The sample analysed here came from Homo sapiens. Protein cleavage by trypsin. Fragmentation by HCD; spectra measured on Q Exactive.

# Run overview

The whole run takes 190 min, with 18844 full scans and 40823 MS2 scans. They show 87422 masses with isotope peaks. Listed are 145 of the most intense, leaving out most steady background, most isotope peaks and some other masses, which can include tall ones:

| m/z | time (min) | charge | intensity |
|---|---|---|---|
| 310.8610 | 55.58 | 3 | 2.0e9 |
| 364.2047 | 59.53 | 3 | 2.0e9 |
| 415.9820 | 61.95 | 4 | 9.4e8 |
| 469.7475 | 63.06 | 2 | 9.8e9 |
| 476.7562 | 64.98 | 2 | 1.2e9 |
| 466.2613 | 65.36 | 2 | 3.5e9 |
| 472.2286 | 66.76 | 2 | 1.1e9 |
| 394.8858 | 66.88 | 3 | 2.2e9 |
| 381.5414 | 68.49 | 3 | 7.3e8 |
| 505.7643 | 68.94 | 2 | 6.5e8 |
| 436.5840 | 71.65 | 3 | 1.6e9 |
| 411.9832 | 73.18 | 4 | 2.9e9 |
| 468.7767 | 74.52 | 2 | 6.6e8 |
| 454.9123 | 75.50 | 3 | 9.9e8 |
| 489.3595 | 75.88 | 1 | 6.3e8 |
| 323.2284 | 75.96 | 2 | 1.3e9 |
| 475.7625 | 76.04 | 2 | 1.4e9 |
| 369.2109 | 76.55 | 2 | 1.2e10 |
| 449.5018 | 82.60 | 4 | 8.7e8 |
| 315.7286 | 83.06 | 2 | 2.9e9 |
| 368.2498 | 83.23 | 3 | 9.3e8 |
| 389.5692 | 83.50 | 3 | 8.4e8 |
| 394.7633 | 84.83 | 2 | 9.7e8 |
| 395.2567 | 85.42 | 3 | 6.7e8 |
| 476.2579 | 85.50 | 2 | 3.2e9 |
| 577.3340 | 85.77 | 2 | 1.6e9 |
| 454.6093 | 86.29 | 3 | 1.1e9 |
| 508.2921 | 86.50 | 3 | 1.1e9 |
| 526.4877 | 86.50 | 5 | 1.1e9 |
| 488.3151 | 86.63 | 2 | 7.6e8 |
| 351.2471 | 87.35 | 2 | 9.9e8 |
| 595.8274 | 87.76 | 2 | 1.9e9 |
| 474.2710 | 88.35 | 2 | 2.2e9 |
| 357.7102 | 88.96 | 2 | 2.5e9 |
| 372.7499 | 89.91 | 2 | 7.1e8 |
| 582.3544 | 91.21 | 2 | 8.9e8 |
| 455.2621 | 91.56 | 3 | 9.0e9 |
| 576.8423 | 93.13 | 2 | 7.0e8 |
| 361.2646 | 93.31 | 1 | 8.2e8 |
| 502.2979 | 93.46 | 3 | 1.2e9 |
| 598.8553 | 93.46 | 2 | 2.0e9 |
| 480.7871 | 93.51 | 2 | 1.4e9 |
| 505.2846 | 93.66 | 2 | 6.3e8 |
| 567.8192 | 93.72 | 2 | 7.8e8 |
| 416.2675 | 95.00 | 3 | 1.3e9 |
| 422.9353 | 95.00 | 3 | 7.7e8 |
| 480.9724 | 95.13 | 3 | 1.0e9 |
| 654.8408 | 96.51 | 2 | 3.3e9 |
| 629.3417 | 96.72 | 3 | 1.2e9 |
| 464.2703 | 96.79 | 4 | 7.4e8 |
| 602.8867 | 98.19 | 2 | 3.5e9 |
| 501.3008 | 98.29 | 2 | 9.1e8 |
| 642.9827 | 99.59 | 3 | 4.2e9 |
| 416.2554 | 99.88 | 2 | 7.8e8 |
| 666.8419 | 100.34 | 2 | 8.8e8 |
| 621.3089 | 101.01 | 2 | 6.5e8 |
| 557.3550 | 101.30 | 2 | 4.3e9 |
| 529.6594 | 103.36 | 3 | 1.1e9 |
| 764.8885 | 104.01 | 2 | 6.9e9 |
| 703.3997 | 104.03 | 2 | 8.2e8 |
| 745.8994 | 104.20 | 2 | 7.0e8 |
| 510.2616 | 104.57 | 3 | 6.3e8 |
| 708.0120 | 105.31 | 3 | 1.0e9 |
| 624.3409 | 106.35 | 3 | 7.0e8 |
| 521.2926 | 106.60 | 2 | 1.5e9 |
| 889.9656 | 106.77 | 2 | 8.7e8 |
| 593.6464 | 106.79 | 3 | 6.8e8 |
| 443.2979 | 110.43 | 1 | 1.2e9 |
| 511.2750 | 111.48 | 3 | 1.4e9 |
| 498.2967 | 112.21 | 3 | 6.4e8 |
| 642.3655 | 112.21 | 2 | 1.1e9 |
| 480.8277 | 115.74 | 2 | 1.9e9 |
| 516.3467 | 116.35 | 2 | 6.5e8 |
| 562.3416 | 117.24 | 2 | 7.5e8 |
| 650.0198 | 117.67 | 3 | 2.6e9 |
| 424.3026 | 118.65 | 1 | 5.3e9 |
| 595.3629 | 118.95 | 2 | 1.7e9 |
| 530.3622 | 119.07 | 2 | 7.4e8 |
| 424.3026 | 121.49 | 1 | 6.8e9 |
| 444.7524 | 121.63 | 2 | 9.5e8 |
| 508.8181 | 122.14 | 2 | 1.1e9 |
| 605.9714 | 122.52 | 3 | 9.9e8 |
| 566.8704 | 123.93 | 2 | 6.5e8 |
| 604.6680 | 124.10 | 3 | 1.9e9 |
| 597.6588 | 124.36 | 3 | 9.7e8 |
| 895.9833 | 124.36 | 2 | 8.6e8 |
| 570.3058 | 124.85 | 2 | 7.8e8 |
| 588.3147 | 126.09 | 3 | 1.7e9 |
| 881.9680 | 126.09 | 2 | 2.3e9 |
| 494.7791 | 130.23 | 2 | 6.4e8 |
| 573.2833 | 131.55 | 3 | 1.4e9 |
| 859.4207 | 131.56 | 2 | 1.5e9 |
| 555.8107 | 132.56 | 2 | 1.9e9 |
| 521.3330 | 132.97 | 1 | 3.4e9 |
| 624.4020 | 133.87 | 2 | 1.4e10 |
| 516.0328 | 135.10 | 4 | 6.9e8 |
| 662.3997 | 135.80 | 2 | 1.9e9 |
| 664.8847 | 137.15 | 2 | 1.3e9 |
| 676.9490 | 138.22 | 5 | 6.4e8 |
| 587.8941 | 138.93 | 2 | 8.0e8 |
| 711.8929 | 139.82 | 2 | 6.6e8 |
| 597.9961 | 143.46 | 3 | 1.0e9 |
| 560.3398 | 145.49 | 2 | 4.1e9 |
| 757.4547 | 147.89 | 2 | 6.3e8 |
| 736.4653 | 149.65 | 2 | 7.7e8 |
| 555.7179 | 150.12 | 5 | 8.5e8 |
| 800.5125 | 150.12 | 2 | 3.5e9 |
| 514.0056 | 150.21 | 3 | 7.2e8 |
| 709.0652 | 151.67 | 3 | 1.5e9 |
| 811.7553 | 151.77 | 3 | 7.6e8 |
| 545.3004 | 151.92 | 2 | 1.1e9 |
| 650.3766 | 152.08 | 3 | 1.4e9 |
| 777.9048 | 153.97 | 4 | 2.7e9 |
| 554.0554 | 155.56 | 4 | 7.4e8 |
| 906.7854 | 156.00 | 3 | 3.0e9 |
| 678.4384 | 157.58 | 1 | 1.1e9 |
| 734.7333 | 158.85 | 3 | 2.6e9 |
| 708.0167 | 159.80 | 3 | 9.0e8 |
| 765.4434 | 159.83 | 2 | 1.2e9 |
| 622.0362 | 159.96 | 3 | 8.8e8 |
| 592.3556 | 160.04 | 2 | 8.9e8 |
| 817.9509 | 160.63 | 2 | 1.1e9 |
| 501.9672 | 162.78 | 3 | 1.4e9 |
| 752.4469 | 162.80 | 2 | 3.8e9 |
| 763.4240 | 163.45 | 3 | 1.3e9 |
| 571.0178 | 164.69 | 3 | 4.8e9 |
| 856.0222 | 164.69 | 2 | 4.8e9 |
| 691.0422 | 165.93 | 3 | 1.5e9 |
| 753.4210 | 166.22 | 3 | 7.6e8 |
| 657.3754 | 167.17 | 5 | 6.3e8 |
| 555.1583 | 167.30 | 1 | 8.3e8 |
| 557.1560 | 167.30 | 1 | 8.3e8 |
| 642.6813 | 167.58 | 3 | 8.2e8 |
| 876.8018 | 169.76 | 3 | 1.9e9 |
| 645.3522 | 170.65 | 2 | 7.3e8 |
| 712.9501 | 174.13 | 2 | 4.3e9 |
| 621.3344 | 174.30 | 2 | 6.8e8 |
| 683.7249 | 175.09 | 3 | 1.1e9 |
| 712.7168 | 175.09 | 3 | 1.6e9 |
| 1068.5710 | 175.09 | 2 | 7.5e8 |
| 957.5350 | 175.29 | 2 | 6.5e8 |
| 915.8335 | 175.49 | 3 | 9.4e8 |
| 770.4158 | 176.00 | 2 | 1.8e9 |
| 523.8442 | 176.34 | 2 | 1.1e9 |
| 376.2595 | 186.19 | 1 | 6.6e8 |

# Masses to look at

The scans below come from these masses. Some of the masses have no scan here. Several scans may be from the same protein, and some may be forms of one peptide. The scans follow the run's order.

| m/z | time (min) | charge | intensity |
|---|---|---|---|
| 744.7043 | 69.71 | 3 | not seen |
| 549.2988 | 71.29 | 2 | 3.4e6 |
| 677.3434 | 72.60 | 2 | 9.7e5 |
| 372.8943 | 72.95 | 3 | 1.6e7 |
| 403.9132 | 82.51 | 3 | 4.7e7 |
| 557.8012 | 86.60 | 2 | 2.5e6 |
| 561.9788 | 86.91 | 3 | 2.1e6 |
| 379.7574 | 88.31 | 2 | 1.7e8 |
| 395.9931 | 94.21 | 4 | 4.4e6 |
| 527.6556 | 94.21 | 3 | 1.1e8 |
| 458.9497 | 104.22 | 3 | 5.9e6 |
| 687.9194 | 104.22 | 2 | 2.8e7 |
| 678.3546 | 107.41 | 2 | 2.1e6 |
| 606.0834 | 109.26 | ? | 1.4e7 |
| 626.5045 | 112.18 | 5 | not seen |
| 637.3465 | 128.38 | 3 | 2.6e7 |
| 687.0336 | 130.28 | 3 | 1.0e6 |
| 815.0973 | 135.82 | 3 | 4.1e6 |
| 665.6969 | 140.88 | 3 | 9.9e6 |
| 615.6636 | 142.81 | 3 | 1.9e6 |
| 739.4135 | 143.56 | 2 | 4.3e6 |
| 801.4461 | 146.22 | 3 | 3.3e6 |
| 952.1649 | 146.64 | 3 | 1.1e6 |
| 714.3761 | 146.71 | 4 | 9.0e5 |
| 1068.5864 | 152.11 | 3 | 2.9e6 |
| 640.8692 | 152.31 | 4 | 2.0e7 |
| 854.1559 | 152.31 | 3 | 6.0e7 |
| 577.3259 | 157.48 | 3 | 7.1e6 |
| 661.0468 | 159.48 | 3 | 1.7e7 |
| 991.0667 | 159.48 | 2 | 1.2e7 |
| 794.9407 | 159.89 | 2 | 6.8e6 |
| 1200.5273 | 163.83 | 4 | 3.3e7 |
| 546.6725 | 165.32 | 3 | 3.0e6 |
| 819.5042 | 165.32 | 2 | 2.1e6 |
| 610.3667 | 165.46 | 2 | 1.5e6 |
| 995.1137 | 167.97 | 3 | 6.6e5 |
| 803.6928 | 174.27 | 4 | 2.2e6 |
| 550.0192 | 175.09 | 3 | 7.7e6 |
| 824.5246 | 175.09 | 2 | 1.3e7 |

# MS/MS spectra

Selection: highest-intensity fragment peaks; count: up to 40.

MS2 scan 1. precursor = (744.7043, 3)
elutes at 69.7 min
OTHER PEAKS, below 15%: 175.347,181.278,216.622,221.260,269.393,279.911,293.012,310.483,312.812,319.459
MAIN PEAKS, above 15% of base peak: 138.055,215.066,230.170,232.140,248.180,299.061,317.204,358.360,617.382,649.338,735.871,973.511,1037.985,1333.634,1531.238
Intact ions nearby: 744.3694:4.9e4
Potential peptides: unassigned

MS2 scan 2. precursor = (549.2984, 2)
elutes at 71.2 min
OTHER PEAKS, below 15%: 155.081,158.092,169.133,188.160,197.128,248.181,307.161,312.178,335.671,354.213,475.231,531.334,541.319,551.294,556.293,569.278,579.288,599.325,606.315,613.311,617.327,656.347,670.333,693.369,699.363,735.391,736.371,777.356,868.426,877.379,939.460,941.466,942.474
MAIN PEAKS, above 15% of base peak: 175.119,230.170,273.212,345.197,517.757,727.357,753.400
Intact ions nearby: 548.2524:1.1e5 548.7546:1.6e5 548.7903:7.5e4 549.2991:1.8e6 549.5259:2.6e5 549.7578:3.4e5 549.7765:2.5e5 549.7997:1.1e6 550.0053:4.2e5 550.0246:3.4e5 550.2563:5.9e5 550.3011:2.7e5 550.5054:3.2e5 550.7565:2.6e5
Potential peptides:
  (tmt)-DPGGGGGPVR, near certain
Fragment matches: PG internal at 155.08, y1-NH3 at 158.09, PV-CO internal at 169.13, y1 at 175.12, PV internal at 197.13, cleaved tag at 230.17, b1 at 345.20, y3-NH3 at 354.21, b4 at 556.29, y7 at 599.33, b5 at 613.31, y8 at 656.35, b6 at 670.33, a7 at 699.36, b7 at 727.36, y9-NH3 at 736.37, y9 at 753.40

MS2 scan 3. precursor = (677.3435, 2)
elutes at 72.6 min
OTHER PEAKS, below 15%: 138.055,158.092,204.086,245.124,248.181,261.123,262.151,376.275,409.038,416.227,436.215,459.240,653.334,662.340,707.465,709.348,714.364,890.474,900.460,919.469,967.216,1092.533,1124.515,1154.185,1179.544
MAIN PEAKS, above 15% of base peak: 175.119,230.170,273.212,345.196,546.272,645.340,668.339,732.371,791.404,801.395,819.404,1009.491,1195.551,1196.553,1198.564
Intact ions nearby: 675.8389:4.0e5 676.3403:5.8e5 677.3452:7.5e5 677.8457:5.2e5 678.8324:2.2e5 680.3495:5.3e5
Potential peptides:
  (tmt)-N(deam)GGSVSSVSSSR, near certain
Fragment matches: y1-NH3 at 158.09, y1 at 175.12, cleaved tag at 230.17, y2-NH3 at 245.12, y2 at 262.15, b1 at 345.20, y4 at 436.22, b3 at 459.24, b4 at 546.27, b5 at 645.34, p-H2O^2 at 668.34, y7 at 709.35, b6-H2O at 714.36, b6 at 732.37, a7 at 791.40, b7-H2O at 801.40, b7 at 819.40, b8-H2O at 900.46, y11 at 1009.49, b10 at 1092.53

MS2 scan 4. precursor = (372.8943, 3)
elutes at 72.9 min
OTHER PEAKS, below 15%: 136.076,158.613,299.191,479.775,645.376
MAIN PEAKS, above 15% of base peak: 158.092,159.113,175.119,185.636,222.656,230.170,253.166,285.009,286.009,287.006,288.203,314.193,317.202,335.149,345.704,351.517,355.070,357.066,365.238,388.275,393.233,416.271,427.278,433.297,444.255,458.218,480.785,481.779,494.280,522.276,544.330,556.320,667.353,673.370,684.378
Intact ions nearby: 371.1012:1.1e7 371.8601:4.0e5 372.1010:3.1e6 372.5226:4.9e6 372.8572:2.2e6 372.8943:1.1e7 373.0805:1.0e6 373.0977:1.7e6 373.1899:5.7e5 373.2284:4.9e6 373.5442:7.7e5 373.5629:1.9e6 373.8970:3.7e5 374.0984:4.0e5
Potential peptides:
  (tmt)-SVQELRR, near certain
Fragment matches: y1-NH3 at 158.09, y1 at 175.12, y3^2 at 222.66, cleaved tag at 230.17, y2-NH3 at 314.19, b1 at 317.20, a2 at 388.28, b2 at 416.27, y3-NH3 at 427.28, b3 at 544.33, y4-NH3 at 556.32, a4 at 645.38, b4 at 673.37, y5-NH3 at 684.38

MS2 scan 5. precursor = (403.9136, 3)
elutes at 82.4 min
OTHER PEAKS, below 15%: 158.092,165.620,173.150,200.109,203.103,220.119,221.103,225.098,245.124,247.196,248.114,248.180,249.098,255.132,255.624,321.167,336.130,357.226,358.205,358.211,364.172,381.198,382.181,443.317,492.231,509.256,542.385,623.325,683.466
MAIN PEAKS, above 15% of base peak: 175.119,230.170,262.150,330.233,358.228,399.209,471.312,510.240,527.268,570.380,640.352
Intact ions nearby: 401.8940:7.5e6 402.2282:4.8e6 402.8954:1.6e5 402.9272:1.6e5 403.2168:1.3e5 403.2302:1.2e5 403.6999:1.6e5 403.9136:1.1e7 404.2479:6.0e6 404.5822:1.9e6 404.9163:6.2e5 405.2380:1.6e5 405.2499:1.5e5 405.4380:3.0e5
Potential peptides:
  (tmt)-QLVLQHSR, near certain
Fragment matches: y1-NH3 at 158.09, y1 at 175.12, y3^2 at 200.11, HS internal at 225.10, cleaved tag at 230.17, y2-NH3 at 245.12, y4-H2O^2 at 255.13, y4-NH3^2 at 255.62, y2 at 262.15, a1 at 330.23, b1 at 358.23, y3-H2O at 381.20, y3-NH3 at 382.18, y3 at 399.21, a2 at 443.32, b2 at 471.31, y4-H2O at 509.26, y4-NH3 at 510.24, y4 at 527.27, a3 at 542.39, b3 at 570.38, y5-NH3 at 623.33, y5 at 640.35, b4 at 683.47

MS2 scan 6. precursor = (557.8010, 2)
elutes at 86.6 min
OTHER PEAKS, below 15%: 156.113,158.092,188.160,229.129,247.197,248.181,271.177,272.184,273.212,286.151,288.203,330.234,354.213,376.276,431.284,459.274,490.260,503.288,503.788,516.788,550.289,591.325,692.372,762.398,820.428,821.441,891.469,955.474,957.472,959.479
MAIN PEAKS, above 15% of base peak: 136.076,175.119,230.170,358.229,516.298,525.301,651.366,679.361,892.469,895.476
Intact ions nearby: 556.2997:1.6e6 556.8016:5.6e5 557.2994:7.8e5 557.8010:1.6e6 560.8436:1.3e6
Potential peptides:
  (tmt)-QTGYM(ox)LR isolated at M+1, near certain
Fragment matches: imm. Y at 136.08, y1-NH3 at 158.09, y1 at 175.12, cleaved tag at 230.17, y2-NH3 at 271.18, y2 at 288.20, a1 at 330.23, b1 at 358.23, a2 at 431.28, b2 at 459.27, b3 at 516.30, p-CH4SO^2 at 525.30, y5-CH4SO at 591.33, a4 at 651.37, b4 at 679.36, y6-CH4SO at 692.37, b5-CH4SO at 762.40

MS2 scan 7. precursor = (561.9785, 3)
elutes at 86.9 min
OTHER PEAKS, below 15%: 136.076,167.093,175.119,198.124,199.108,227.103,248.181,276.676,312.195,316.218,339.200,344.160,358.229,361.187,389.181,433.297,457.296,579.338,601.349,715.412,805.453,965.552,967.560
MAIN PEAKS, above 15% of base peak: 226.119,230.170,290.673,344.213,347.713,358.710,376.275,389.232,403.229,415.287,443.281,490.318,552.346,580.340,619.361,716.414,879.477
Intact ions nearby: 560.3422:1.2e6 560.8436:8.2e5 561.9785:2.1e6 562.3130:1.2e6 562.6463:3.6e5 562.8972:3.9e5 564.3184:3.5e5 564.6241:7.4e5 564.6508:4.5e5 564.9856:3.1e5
Potential peptides:
  (tmt)-NVHPQYPEGGK(tmt), near certain
Fragment matches: imm. Y at 136.08, PQ-CO internal at 198.12, PE-CO internal at 199.11, PQ internal at 226.12, PE internal at 227.10, cleaved tag at 230.17, b3^2 at 290.67, a1 at 316.22, b4^2 at 339.20, b1 at 344.21, y5^2 at 358.71, y1 at 376.28, PQY internal at 389.18, b5^2 at 403.23, a2 at 415.29, y2 at 433.30, b2 at 443.28, y3 at 490.32, a3 at 552.35, b3 at 580.34, y4-H2O at 601.35, y4 at 619.36, y5 at 716.41, b5 at 805.45, y6 at 879.48

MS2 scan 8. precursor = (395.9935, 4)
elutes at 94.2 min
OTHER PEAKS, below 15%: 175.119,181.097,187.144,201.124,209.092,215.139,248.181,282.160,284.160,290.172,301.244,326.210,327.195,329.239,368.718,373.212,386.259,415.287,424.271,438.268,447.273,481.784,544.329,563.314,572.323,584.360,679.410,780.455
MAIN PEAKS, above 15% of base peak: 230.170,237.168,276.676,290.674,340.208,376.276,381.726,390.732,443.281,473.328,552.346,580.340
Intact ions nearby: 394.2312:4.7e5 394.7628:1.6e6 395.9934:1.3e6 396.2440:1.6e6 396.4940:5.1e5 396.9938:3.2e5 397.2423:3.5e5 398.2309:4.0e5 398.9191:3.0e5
Potential peptides:
  (tmt)-VNHVTLSQPK(tmt), near certain
Fragment matches: TL-CO internal at 187.14, VT internal at 201.12, TL internal at 215.14, cleaved tag at 230.17, y2^2 at 237.17, b3-NH3^2 at 282.16, b3^2 at 290.67, a1 at 301.24, b1 at 329.24, b4^2 at 340.21, y1 at 376.28, b5-H2O^2 at 381.73, b5^2 at 390.73, a2 at 415.29, b6-H2O^2 at 438.27, b2 at 443.28, b6^2 at 447.27, y2 at 473.33, b7-H2O^2 at 481.78, a3 at 552.35, b3-NH3 at 563.31, b3 at 580.34, y3-NH3 at 584.36, b4 at 679.41, b5 at 780.46

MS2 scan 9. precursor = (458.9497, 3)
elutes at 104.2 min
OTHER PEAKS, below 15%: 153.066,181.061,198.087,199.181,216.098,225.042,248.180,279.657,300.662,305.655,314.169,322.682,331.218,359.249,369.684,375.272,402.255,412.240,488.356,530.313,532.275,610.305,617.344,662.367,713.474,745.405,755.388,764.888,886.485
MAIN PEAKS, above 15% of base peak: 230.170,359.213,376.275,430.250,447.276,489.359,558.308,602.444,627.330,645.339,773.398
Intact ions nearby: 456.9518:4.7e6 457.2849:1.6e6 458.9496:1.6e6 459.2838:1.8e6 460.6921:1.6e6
Potential peptides:
  (tmt)-EAQSQLIK(tmt), near certain
Fragment matches: QS-H2O internal at 198.09, QS internal at 216.10, cleaved tag at 230.17, a1 at 331.22, b1 at 359.21, y1-NH3 at 359.25, y1 at 376.28, a2 at 402.26, b2-H2O at 412.24, b2 at 430.25, y2 at 489.36, a3 at 530.31, b3 at 558.31, y3 at 602.44, a4 at 617.34, b4-H2O at 627.33, b4 at 645.34, y4-NH3 at 713.47, a5 at 745.41, b5-H2O at 755.39, b5 at 773.40, b6 at 886.49

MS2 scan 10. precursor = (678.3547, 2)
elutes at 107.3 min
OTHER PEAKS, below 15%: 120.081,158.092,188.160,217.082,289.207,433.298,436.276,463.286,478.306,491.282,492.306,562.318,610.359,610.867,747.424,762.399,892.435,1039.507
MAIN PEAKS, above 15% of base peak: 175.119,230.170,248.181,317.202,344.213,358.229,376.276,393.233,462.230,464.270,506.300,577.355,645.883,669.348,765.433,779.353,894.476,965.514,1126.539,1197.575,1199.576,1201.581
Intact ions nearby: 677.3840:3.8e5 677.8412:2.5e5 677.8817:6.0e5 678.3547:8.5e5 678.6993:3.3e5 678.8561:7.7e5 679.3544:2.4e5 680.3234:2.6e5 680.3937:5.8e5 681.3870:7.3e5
Potential peptides:
  (tmt)-SFITSEASER, near certain
Fragment matches: imm. F at 120.08, y1-NH3 at 158.09, y1 at 175.12, cleaved tag at 230.17, a1 at 289.21, b1 at 317.20, a2 at 436.28, y4 at 462.23, b2 at 464.27, b3 at 577.36, p-H2O^2 at 669.35, b5-H2O at 747.42, b5 at 765.43, y7 at 779.35, y8 at 892.44, b6 at 894.48, b7 at 965.51, y9 at 1039.51

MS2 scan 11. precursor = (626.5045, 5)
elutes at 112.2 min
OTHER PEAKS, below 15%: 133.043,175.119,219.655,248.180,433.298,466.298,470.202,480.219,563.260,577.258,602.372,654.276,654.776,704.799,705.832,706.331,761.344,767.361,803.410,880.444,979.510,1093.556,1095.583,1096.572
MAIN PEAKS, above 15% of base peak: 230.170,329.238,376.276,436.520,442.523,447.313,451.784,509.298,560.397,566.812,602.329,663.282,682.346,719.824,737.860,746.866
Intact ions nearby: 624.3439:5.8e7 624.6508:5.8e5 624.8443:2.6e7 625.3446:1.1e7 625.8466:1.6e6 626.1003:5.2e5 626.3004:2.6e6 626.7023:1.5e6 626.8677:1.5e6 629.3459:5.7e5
Potential peptides: unknown

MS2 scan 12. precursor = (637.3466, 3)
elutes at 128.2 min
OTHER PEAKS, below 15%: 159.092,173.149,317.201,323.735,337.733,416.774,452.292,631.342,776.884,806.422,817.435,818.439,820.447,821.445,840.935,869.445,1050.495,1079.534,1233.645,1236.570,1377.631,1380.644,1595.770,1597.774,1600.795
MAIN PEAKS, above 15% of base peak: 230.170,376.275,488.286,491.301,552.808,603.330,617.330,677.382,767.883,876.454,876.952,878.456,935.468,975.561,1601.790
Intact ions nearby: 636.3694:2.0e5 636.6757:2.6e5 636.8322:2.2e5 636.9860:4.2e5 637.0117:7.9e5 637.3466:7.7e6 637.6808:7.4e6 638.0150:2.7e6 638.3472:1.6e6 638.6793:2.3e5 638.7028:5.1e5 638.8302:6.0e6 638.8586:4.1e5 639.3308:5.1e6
Potential peptides:
  (tmt)-SK(tmt)WDEEWDK(tmt), near certain
Fragment matches: imm. W at 159.09, cleaved tag at 230.17, b1 at 317.20, b2^2 at 337.73, y1 at 376.28, b4^2 at 488.29, y2 at 491.30, b5^2 at 552.81, b6^2 at 617.33, p-H2O^3 at 631.34, y3 at 677.38, b8^2 at 767.88, y4 at 806.42, y5 at 935.47, b4 at 975.56, y6 at 1050.50, b6 at 1233.65, y7 at 1236.57

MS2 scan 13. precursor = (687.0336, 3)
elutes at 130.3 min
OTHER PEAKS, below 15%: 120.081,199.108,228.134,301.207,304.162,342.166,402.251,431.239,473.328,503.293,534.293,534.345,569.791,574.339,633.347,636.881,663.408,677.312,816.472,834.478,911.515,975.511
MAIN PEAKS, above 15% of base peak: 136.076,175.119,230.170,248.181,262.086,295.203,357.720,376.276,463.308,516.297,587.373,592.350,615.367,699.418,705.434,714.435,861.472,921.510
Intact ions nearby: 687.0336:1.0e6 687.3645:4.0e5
Potential peptides:
  (tmt)-ATNVVM(ox)NYSEIESK(tmt), near certain
Fragment matches: imm. Y at 136.08, cleaved tag at 230.17, M(ox)N internal at 262.09, b1 at 301.21, y1 at 376.28, b2 at 402.25, y2 at 463.31, b3 at 516.30, y3-H2O at 574.34, a4 at 587.37, y3 at 592.35, b4 at 615.37, y4 at 705.43, b5 at 714.44, y5-H2O at 816.47, y5 at 834.48, b6 at 861.47, b7-CH4SO at 911.52, y6 at 921.51, b7 at 975.51

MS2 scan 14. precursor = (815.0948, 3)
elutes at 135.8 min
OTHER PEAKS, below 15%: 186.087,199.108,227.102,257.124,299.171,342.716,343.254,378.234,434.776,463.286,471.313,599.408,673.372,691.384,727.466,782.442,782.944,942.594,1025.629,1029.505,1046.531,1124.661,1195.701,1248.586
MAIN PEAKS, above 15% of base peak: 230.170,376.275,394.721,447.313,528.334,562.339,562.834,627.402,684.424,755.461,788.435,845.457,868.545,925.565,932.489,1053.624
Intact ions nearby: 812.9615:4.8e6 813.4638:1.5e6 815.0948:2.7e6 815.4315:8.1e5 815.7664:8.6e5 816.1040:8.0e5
Potential peptides:
  (tmt)-LQGVGALGQAASDNSGPEDAK(tmt), very likely
Fragment matches: QG internal at 186.09, PE-CO internal at 199.11, PE internal at 227.10, cleaved tag at 230.17, GQA internal at 257.12, LGQ internal at 299.17, b1 at 343.25, y1 at 376.28, y5^2 at 394.72, y2 at 447.31, b2 at 471.31, b3 at 528.33, y3 at 562.34, a4 at 599.41, b4 at 627.40, y4-H2O at 673.37, b5 at 684.42, y4 at 691.38, a6 at 727.47, b6 at 755.46, y5 at 788.44, y6 at 845.46, b7 at 868.55, b8 at 925.57, y7 at 932.49, a9 at 1025.63, y8-NH3 at 1029.51, y8 at 1046.53, b9 at 1053.62, b10 at 1124.66, b11 at 1195.70, y10 at 1248.59

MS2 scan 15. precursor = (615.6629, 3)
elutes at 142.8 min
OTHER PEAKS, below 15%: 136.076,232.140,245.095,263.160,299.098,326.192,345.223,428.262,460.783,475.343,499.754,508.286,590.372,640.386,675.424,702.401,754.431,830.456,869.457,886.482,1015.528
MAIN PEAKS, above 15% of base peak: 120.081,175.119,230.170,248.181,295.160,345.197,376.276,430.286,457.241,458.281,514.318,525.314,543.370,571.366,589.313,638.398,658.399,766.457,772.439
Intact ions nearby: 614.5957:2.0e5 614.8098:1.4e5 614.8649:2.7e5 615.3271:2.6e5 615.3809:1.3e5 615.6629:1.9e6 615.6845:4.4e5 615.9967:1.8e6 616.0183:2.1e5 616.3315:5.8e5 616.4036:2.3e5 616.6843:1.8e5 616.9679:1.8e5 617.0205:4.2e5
Potential peptides:
  (tmt)-DLISNNEQLPM(ox)LGR, near certain
Fragment matches: y1 at 175.12, cleaved tag at 230.17, y2 at 232.14, PM(ox) internal at 245.10, y5-CH4SO^2 at 263.16, y5^2 at 295.16, b1 at 345.20, y3 at 345.22, y4-CH4SO at 428.26, a2 at 430.29, b2 at 458.28, y5-CH4SO at 525.31, a3 at 543.37, b3 at 571.37, y5 at 589.31, y6-CH4SO at 638.40, b4-H2O at 640.39, b4 at 658.40, y6 at 702.40, b5-H2O at 754.43, y7-CH4SO at 766.46, b5 at 772.44, y7 at 830.46, b6-NH3 at 869.46, b6 at 886.48, b7 at 1015.53

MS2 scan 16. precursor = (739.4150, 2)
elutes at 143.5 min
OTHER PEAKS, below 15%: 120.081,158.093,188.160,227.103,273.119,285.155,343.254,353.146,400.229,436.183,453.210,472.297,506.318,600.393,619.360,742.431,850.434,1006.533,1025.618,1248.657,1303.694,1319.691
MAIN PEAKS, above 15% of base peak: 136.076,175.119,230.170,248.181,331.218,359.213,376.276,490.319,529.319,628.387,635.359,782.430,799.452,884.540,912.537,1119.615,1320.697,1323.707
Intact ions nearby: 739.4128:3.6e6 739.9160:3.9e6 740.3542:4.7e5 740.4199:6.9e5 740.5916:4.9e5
Potential peptides:
  (tmt)-ELGVNGLIYDR, near certain
Fragment matches: imm. Y at 136.08, y1-NH3 at 158.09, y1 at 175.12, cleaved tag at 230.17, y2-NH3 at 273.12, NGL internal at 285.16, a1 at 331.22, b1 at 359.21, y3-NH3 at 436.18, y3 at 453.21, b2 at 472.30, b3 at 529.32, a4 at 600.39, b4 at 628.39, b5 at 742.43, b6-NH3 at 782.43, b6 at 799.45, a7 at 884.54, b7 at 912.54, y9 at 1006.53, b8 at 1025.62, y10 at 1119.62

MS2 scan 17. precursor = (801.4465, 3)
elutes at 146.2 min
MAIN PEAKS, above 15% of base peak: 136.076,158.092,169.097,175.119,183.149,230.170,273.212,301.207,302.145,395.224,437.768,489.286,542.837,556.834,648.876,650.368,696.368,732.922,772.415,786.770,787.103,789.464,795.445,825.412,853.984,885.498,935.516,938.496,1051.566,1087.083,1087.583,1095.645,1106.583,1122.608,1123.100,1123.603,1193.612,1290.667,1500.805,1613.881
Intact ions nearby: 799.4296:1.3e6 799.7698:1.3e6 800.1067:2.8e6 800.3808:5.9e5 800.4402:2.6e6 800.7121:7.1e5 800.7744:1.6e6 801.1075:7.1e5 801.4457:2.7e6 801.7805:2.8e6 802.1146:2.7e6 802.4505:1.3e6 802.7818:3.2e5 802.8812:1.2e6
Potential peptides:
  (tmt)-ATSSGRLPLPSPALEYTLGSR, near certain
Fragment matches: imm. Y at 136.08, y1-NH3 at 158.09, PA internal at 169.10, y1 at 175.12, cleaved tag at 230.17, a1 at 273.21, b1 at 301.21, y3-NH3 at 302.15, b6^2 at 395.22, b3 at 489.29, b9^2 at 556.83, b11^2 at 648.88, y6 at 696.37, b13^2 at 732.92, b6-NH3 at 772.42, b14^2 at 789.46, p-H2O^3 at 795.45, y7 at 825.41, b15^2 at 853.98, y16^2 at 885.50, b16^2 at 935.52, y8 at 938.50, y20^2 at 1051.57, b9-NH3 at 1095.65, y10 at 1106.58, y11 at 1193.61, y12 at 1290.67, y14 at 1500.81, y15 at 1613.88

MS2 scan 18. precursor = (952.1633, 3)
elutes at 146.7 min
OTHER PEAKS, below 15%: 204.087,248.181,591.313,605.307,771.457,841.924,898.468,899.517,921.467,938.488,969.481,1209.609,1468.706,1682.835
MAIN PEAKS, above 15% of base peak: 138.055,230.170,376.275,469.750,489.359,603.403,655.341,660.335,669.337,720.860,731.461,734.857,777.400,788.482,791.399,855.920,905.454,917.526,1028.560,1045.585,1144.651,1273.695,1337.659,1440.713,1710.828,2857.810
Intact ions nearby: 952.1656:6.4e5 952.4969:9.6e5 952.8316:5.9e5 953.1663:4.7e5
Potential peptides:
  (tmt)-EFRFEPSSQMIEVQEGQNLK(tmt), near certain
Fragment matches: cleaved tag at 230.17, y1 at 376.28, b5^2 at 469.75, y2 at 489.36, y3 at 603.40, b8^2 at 605.31, b9-H2O^2 at 660.34, b9^2 at 669.34, y4 at 731.46, b10^2 at 734.86, y5-NH3 at 771.46, y5 at 788.48, b11^2 at 791.40, b12^2 at 855.92, y6-H2O at 899.52, b13^2 at 905.45, y6 at 917.53, b5-NH3 at 921.47, b5 at 938.49, b14^2 at 969.48, y7-NH3 at 1028.56, y7 at 1045.59, y8 at 1144.65, b8 at 1209.61, y9 at 1273.70, b9 at 1337.66, a10 at 1440.71, b10 at 1468.71, a12 at 1682.84, b12 at 1710.83

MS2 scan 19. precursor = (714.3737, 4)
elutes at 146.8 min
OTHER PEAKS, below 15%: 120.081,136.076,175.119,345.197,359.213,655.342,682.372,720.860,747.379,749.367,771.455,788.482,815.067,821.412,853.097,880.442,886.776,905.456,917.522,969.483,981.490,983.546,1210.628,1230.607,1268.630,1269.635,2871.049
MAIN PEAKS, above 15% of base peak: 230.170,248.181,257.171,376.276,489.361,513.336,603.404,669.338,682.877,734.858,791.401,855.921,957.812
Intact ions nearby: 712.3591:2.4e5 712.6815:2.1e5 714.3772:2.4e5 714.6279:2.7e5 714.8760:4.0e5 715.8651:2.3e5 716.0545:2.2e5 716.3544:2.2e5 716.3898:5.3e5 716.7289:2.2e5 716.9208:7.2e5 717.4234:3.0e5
The same neutral mass as scan 18, in a different charge state and at about the same time. Recurring here: scan 18's b12^2, b13^2, b14^2, y1, y2, y3, y5 and y6.
Potential peptides:
  (tmt)-EFRFEPSSQMIEVQEGQNLK(tmt), near certain
Fragment matches: imm. F at 120.08, cleaved tag at 230.17, b1 at 359.21, y1 at 376.28, y2 at 489.36, y3 at 603.40, b9^2 at 669.34, b10^2 at 734.86, y5-NH3 at 771.46, y5 at 788.48, b11^2 at 791.40, b12^2 at 855.92, b13^2 at 905.46, y6 at 917.52, b14^2 at 969.48

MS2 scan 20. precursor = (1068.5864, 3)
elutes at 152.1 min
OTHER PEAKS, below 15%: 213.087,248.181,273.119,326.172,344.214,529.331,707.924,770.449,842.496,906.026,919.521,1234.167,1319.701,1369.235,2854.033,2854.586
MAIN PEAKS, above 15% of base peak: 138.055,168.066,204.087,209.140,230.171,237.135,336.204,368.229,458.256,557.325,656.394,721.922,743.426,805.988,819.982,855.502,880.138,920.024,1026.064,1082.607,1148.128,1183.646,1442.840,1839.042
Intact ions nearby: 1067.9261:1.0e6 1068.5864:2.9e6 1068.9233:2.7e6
Potential peptides:
  (tmt)-NNVVSVNK(tmt)EPVAEPDIMATNGVVHVI, near certain
Fragment matches: VH-CO internal at 209.14, PD internal at 213.09, cleaved tag at 230.17, VH internal at 237.14, TNG internal at 273.12, EPV internal at 326.17, VVH internal at 336.20, b1 at 344.21, y3 at 368.23, b2 at 458.26, a3 at 529.33, b3 at 557.33, b4 at 656.39, b9^2 at 721.92, b5 at 743.43, b10^2 at 770.45, b11^2 at 819.98, b6 at 842.50, b12^2 at 855.50, b13^2 at 920.02, b15^2 at 1026.06, b16^2 at 1082.61, b17^2 at 1148.13, b18^2 at 1183.65, b19^2 at 1234.17, b21^2 at 1319.70, b22^2 at 1369.24, b9 at 1442.84, b13 at 1839.04

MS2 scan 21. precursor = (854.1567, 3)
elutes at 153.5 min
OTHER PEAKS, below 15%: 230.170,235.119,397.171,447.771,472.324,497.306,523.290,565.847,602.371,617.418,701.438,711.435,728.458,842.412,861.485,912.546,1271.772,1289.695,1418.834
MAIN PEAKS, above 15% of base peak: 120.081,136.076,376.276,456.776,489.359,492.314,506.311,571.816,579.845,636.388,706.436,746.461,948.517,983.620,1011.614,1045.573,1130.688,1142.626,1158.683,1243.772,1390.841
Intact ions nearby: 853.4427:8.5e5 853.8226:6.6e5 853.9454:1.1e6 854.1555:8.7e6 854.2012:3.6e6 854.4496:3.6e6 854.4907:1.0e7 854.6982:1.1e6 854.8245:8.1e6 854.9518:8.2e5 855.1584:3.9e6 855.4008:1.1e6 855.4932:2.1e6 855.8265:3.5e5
Potential peptides:
  (tmt)-RTVAAPSVFIFPPSDEQLK(tmt), near certain
Fragment matches: imm. F at 120.08, cleaved tag at 230.17, y1 at 376.28, PPSD internal at 397.17, b7-H2O^2 at 447.77, b7^2 at 456.78, y2 at 489.36, b8-H2O^2 at 497.31, b8^2 at 506.31, y7^2 at 523.29, y8^2 at 571.82, b9^2 at 579.85, y3 at 617.42, b10^2 at 636.39, b5-NH3 at 711.44, b5 at 728.46, y4 at 746.46, y5 at 861.49, b7 at 912.55, y6 at 948.52, a8 at 983.62, b8 at 1011.61, y7 at 1045.57, a9 at 1130.69, y8 at 1142.63, b9 at 1158.68, a10 at 1243.77, b10 at 1271.77, y9 at 1289.70, a11 at 1390.84, b11 at 1418.83

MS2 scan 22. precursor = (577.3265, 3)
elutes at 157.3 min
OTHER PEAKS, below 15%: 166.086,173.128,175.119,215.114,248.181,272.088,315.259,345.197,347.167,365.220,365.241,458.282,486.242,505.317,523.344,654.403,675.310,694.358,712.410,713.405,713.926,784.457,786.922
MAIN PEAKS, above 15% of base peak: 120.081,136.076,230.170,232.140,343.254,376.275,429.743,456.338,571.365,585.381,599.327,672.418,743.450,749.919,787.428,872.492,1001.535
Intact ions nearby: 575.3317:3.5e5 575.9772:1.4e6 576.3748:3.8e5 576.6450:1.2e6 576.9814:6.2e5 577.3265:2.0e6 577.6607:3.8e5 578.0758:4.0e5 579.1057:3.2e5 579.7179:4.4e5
Potential peptides:
  (tmt)-LIESAEELIRDGR, near certain
Fragment matches: y1 at 175.12, y2-NH3 at 215.11, cleaved tag at 230.17, y2 at 232.14, a1 at 315.26, b1 at 343.25, y3 at 347.17, y6^2 at 365.22, y7^2 at 429.74, b2 at 456.34, y4-NH3 at 486.24, b3 at 585.38, y5-NH3 at 599.33, b4-H2O at 654.40, b4 at 672.42, y12^2 at 694.36, y6-NH3 at 712.41, b5 at 743.45, b11^2 at 749.92, b6 at 872.49, b7 at 1001.54

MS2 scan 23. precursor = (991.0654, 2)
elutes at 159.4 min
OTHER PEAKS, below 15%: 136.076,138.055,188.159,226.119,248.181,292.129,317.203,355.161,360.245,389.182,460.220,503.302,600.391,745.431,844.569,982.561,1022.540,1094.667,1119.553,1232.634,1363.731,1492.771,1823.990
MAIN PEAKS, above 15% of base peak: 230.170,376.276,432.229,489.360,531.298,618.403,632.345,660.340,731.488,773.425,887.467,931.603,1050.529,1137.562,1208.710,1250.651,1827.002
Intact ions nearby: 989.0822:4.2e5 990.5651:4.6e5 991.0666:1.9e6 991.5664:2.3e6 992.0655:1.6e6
Potential peptides:
  (tmt)-SDVEINYSLIEIK(tmt), near certain
Fragment matches: imm. Y at 136.08, cleaved tag at 230.17, b1 at 317.20, y1 at 376.28, b2 at 432.23, y2 at 489.36, a3 at 503.30, b3 at 531.30, y3-H2O at 600.39, y3 at 618.40, a4 at 632.35, b4 at 660.34, y4 at 731.49, a5 at 745.43, b5 at 773.43, y5 at 844.57, b6 at 887.47, y6 at 931.60, p-NH3^2 at 982.56, a7 at 1022.54, b7 at 1050.53, y7 at 1094.67, b8-H2O at 1119.55, b8 at 1137.56, y8 at 1208.71, b9-H2O at 1232.63, b9 at 1250.65, b10 at 1363.73, b11 at 1492.77

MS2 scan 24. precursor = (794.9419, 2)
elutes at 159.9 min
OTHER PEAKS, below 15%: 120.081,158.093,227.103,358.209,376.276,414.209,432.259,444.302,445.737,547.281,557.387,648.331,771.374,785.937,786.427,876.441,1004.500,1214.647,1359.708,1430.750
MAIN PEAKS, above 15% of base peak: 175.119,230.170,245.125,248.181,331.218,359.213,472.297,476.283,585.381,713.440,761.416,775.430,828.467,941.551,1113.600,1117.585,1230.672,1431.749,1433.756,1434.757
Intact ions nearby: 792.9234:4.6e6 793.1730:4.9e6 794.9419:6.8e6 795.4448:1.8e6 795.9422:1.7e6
Potential peptides:
  (tmt)-ELLQDIGDTLSR, near certain
Fragment matches: y1-NH3 at 158.09, y1 at 175.12, cleaved tag at 230.17, y2-NH3 at 245.13, a1 at 331.22, y3-NH3 at 358.21, b1 at 359.21, a2 at 444.30, b2 at 472.30, y4 at 476.28, a3 at 557.39, b3 at 585.38, y6 at 648.33, b4 at 713.44, y7 at 761.42, p-H2O^2 at 785.94, p-NH3^2 at 786.43, b5 at 828.47, y8 at 876.44, b6 at 941.55, y9 at 1004.50, b8 at 1113.60, y10 at 1117.59, b9 at 1214.65, y11 at 1230.67

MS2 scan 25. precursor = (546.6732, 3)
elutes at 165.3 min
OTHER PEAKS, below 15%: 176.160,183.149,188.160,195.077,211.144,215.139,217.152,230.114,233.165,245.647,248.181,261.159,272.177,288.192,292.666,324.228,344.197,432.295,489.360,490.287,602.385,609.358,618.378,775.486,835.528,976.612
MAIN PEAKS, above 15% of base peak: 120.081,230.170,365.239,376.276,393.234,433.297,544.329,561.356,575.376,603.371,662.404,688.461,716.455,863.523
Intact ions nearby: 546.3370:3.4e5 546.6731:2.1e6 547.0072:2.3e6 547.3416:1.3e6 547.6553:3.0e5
Potential peptides:
  (tmt)-YPILFLTQGK(tmt), near certain
Fragment matches: imm. F at 120.08, PI-CO internal at 183.15, PI internal at 211.14, LT internal at 215.14, y2^2 at 217.15, TQ internal at 230.11, cleaved tag at 230.17, LF-CO internal at 233.17, LF internal at 261.16, PIL internal at 324.23, a1 at 365.24, y1 at 376.28, b1 at 393.23, y2 at 433.30, b2 at 490.29, y3-NH3 at 544.33, y3 at 561.36, a3 at 575.38, b3 at 603.37, y4 at 662.40, a4 at 688.46, b4 at 716.46, y5 at 775.49, a5 at 835.53, b5 at 863.52, b6 at 976.61

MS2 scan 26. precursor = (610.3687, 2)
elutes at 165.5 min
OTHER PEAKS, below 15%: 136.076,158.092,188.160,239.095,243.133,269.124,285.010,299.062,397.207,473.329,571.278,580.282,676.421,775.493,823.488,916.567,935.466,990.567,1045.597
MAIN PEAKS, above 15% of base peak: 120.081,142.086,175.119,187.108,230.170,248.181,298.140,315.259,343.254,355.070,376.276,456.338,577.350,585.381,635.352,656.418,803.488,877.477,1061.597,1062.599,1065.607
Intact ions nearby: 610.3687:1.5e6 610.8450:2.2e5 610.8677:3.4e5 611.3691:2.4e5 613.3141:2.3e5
Potential peptides:
  (tmt)-LLQ(deam)AFLER, near certain
Fragment matches: imm. F at 120.08, y1-NH3 at 158.09, y1 at 175.12, cleaved tag at 230.17, LQ(deam) internal at 243.13, a1 at 315.26, b1 at 343.25, b2 at 456.34, b3 at 585.38, y5 at 635.35, b4 at 656.42, a5 at 775.49, b5 at 803.49, y7 at 877.48, b6 at 916.57

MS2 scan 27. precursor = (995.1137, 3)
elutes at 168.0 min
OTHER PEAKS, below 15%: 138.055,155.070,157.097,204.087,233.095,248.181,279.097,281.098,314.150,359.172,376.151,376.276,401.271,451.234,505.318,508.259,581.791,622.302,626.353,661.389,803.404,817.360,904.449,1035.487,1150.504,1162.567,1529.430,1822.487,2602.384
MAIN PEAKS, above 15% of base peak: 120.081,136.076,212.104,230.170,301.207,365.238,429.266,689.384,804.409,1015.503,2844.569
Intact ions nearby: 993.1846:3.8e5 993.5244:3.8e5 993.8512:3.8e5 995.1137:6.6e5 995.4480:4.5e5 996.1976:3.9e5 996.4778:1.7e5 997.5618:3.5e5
Potential peptides: unassigned

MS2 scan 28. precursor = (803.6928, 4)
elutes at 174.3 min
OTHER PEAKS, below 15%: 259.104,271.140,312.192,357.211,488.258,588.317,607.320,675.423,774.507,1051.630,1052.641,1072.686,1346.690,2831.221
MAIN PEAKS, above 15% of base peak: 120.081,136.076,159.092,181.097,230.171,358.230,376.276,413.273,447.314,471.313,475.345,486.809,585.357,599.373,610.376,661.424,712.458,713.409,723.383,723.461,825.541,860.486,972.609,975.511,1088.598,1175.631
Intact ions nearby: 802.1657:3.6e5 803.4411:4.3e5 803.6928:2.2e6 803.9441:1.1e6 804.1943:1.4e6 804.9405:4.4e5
Potential peptides:
  (tmt)-QINQFDLSGNVITSSEYLPTLWVK(tmt) isolated at M+1, near certain
Fragment matches: imm. F at 120.08, imm. Y at 136.08, imm. W at 159.09, cleaved tag at 230.17, SGN internal at 259.10, GNV internal at 271.14, LPT internal at 312.19, b1 at 358.23, y1 at 376.28, b2 at 471.31, y2 at 475.35, y6^2 at 486.81, b3 at 585.36, y3 at 661.42, b4 at 713.41, y4 at 774.51, b5 at 860.49, y6 at 972.61, b6 at 975.51, b7 at 1088.60, b8 at 1175.63, b10 at 1346.69

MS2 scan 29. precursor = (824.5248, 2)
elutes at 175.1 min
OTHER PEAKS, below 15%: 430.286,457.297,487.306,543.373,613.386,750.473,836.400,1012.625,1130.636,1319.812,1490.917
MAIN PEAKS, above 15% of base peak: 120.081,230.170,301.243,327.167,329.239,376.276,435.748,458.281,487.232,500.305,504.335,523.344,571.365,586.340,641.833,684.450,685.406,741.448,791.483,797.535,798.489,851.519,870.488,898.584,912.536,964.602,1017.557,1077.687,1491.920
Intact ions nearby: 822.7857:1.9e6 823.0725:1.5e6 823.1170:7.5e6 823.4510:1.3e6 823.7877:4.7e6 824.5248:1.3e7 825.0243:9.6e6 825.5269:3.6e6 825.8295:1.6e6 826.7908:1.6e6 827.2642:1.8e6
Potential peptides:
  (tmt)-VEILLTNLFK(tmt), near certain
Fragment matches: imm. F at 120.08, cleaved tag at 230.17, a1 at 301.24, b1 at 329.24, y1 at 376.28, a2 at 430.29, b2 at 458.28, y2 at 523.34, a3 at 543.37, b3 at 571.37, b4 at 684.45, y4 at 750.47, b5 at 797.54, y5 at 851.52, b6 at 898.58, y6 at 964.60, b7 at 1012.63, y7 at 1077.69, y9 at 1319.81

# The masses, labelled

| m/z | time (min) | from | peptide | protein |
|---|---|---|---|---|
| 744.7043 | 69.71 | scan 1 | unknown | - |
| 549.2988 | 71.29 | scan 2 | (tmt)-DPGGGGGPVR | IRF2BP1 |
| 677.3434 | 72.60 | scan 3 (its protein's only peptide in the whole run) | (tmt)-N(deam)GGSVSSVSSSR | RHBDF2 (rests on one peptide) |
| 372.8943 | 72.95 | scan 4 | (tmt)-SVQELRR | NOMO2 (or a close relative) |
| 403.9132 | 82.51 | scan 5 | (tmt)-QLVLQHSR | TGFBI |
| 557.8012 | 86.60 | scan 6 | (tmt)-QTGYM(ox)LR isolated at M+1 | NOMO2 (or a close relative) |
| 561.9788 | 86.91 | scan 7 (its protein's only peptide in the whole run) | (tmt)-NVHPQYPEGGK(tmt) | CYB5R2 (rests on one peptide) |
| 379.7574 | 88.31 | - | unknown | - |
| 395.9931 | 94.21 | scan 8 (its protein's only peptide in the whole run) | (tmt)-VNHVTLSQPK(tmt) | B2M (rests on one peptide) |
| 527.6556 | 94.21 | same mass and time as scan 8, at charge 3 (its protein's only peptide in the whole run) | (tmt)-VNHVTLSQPK(tmt) | B2M (rests on one peptide) |
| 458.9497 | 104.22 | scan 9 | (tmt)-EAQSQLIK(tmt) | DNAJC3 |
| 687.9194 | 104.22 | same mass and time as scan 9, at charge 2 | (tmt)-EAQSQLIK(tmt) | DNAJC3 |
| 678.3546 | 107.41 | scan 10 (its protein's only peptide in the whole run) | (tmt)-SFITSEASER | NFYB (rests on one peptide) |
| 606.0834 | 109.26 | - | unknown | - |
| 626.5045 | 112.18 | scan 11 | unknown | - |
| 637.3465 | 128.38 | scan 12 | (tmt)-SK(tmt)WDEEWDK(tmt) | CLINT1 |
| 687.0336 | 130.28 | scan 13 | (tmt)-ATNVVM(ox)NYSEIESK(tmt) | CLINT1 |
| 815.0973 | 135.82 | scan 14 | (tmt)-LQGVGALGQAASDNSGPEDAK(tmt) | NOMO2 (or a close relative) |
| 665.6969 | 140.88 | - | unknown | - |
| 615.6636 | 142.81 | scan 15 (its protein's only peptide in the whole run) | (tmt)-DLISNNEQLPM(ox)LGR | CD74 (rests on one peptide) |
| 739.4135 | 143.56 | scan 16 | (tmt)-ELGVNGLIYDR | GPCPD1 |
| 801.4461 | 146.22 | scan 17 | (tmt)-ATSSGRLPLPSPALEYTLGSR | IRF2BP1 |
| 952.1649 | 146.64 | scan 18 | (tmt)-EFRFEPSSQMIEVQEGQNLK(tmt) | NOMO2 (or a close relative) |
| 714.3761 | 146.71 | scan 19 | (tmt)-EFRFEPSSQMIEVQEGQNLK(tmt) | NOMO2 (or a close relative) |
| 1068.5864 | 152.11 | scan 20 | (tmt)-NNVVSVNK(tmt)EPVAEPDIMATNGVVHVI | TGFBI |
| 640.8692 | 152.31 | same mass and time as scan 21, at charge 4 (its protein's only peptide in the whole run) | (tmt)-RTVAAPSVFIFPPSDEQLK(tmt) | IGKC (rests on one peptide) |
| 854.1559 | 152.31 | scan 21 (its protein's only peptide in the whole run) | (tmt)-RTVAAPSVFIFPPSDEQLK(tmt) | IGKC (rests on one peptide) |
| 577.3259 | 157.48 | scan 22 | (tmt)-LIESAEELIRDGR | DNAJC3 |
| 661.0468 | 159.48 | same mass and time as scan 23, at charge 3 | (tmt)-SDVEINYSLIEIK(tmt) | NOMO2 (or a close relative) |
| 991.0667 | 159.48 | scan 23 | (tmt)-SDVEINYSLIEIK(tmt) | NOMO2 (or a close relative) |
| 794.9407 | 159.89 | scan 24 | (tmt)-ELLQDIGDTLSR | TRIM27 |
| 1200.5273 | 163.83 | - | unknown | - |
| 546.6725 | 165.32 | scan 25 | (tmt)-YPILFLTQGK(tmt) | GPCPD1 |
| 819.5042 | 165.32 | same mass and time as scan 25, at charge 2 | (tmt)-YPILFLTQGK(tmt) | GPCPD1 |
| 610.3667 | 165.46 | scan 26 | (tmt)-LLQ(deam)AFLER | CSE1L |
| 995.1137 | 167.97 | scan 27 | unknown | - |
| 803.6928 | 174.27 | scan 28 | (tmt)-QINQFDLSGNVITSSEYLPTLWVK(tmt) isolated at M+1 | NOMO2 (or a close relative) |
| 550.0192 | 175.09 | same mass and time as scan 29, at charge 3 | (tmt)-VEILLTNLFK(tmt) | CSE1L |
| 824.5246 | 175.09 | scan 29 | (tmt)-VEILLTNLFK(tmt) | CSE1L |

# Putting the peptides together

- Scans 2 and 17: 2 peptides of Interferon regulatory factor 2-binding protein 1 (IRF2BP1, Q8IU81). These scans cover residues 115-135 and 439-448 of its 584 residues.
- Scans 4, 6, 14, 18, 19, 23 and 28: 6 peptides of BOS complex subunit NOMO2 (NOMO2, Q5JPE7). These scans cover residues 45-57, 587-593, 701-707, 932-951, 1053-1076 and 1191-1211 of its 1267 residues. Each could also come from a close relative.
- Scans 5 and 20: 2 peptides of Transforming growth factor-beta-induced protein ig-h3 (TGFBI, Q15582). These scans cover residues 31-38 and 603-628 of its 683 residues.
- Scans 9 and 22: 2 peptides of DnaJ homolog subfamily C member 3 (DNAJC3, Q13217). These scans cover residues 143-150 and 271-283 of its 504 residues.
- Scans 12 and 13: 2 peptides of Clathrin interactor 1 (CLINT1, Q14677). These scans cover residues 14-27 and 182-190 of its 625 residues.
- Scans 16 and 25: 2 peptides of Glycerophosphocholine phosphodiesterase GPCPD1 (GPCPD1, Q9NPB8). These scans cover residues 519-528 and 600-610 of its 672 residues.
- Scans 26 and 29: 2 peptides of Exportin-2 (CSE1L, P55060). These scans cover residues 550-559 and 707-714 of its 971 residues.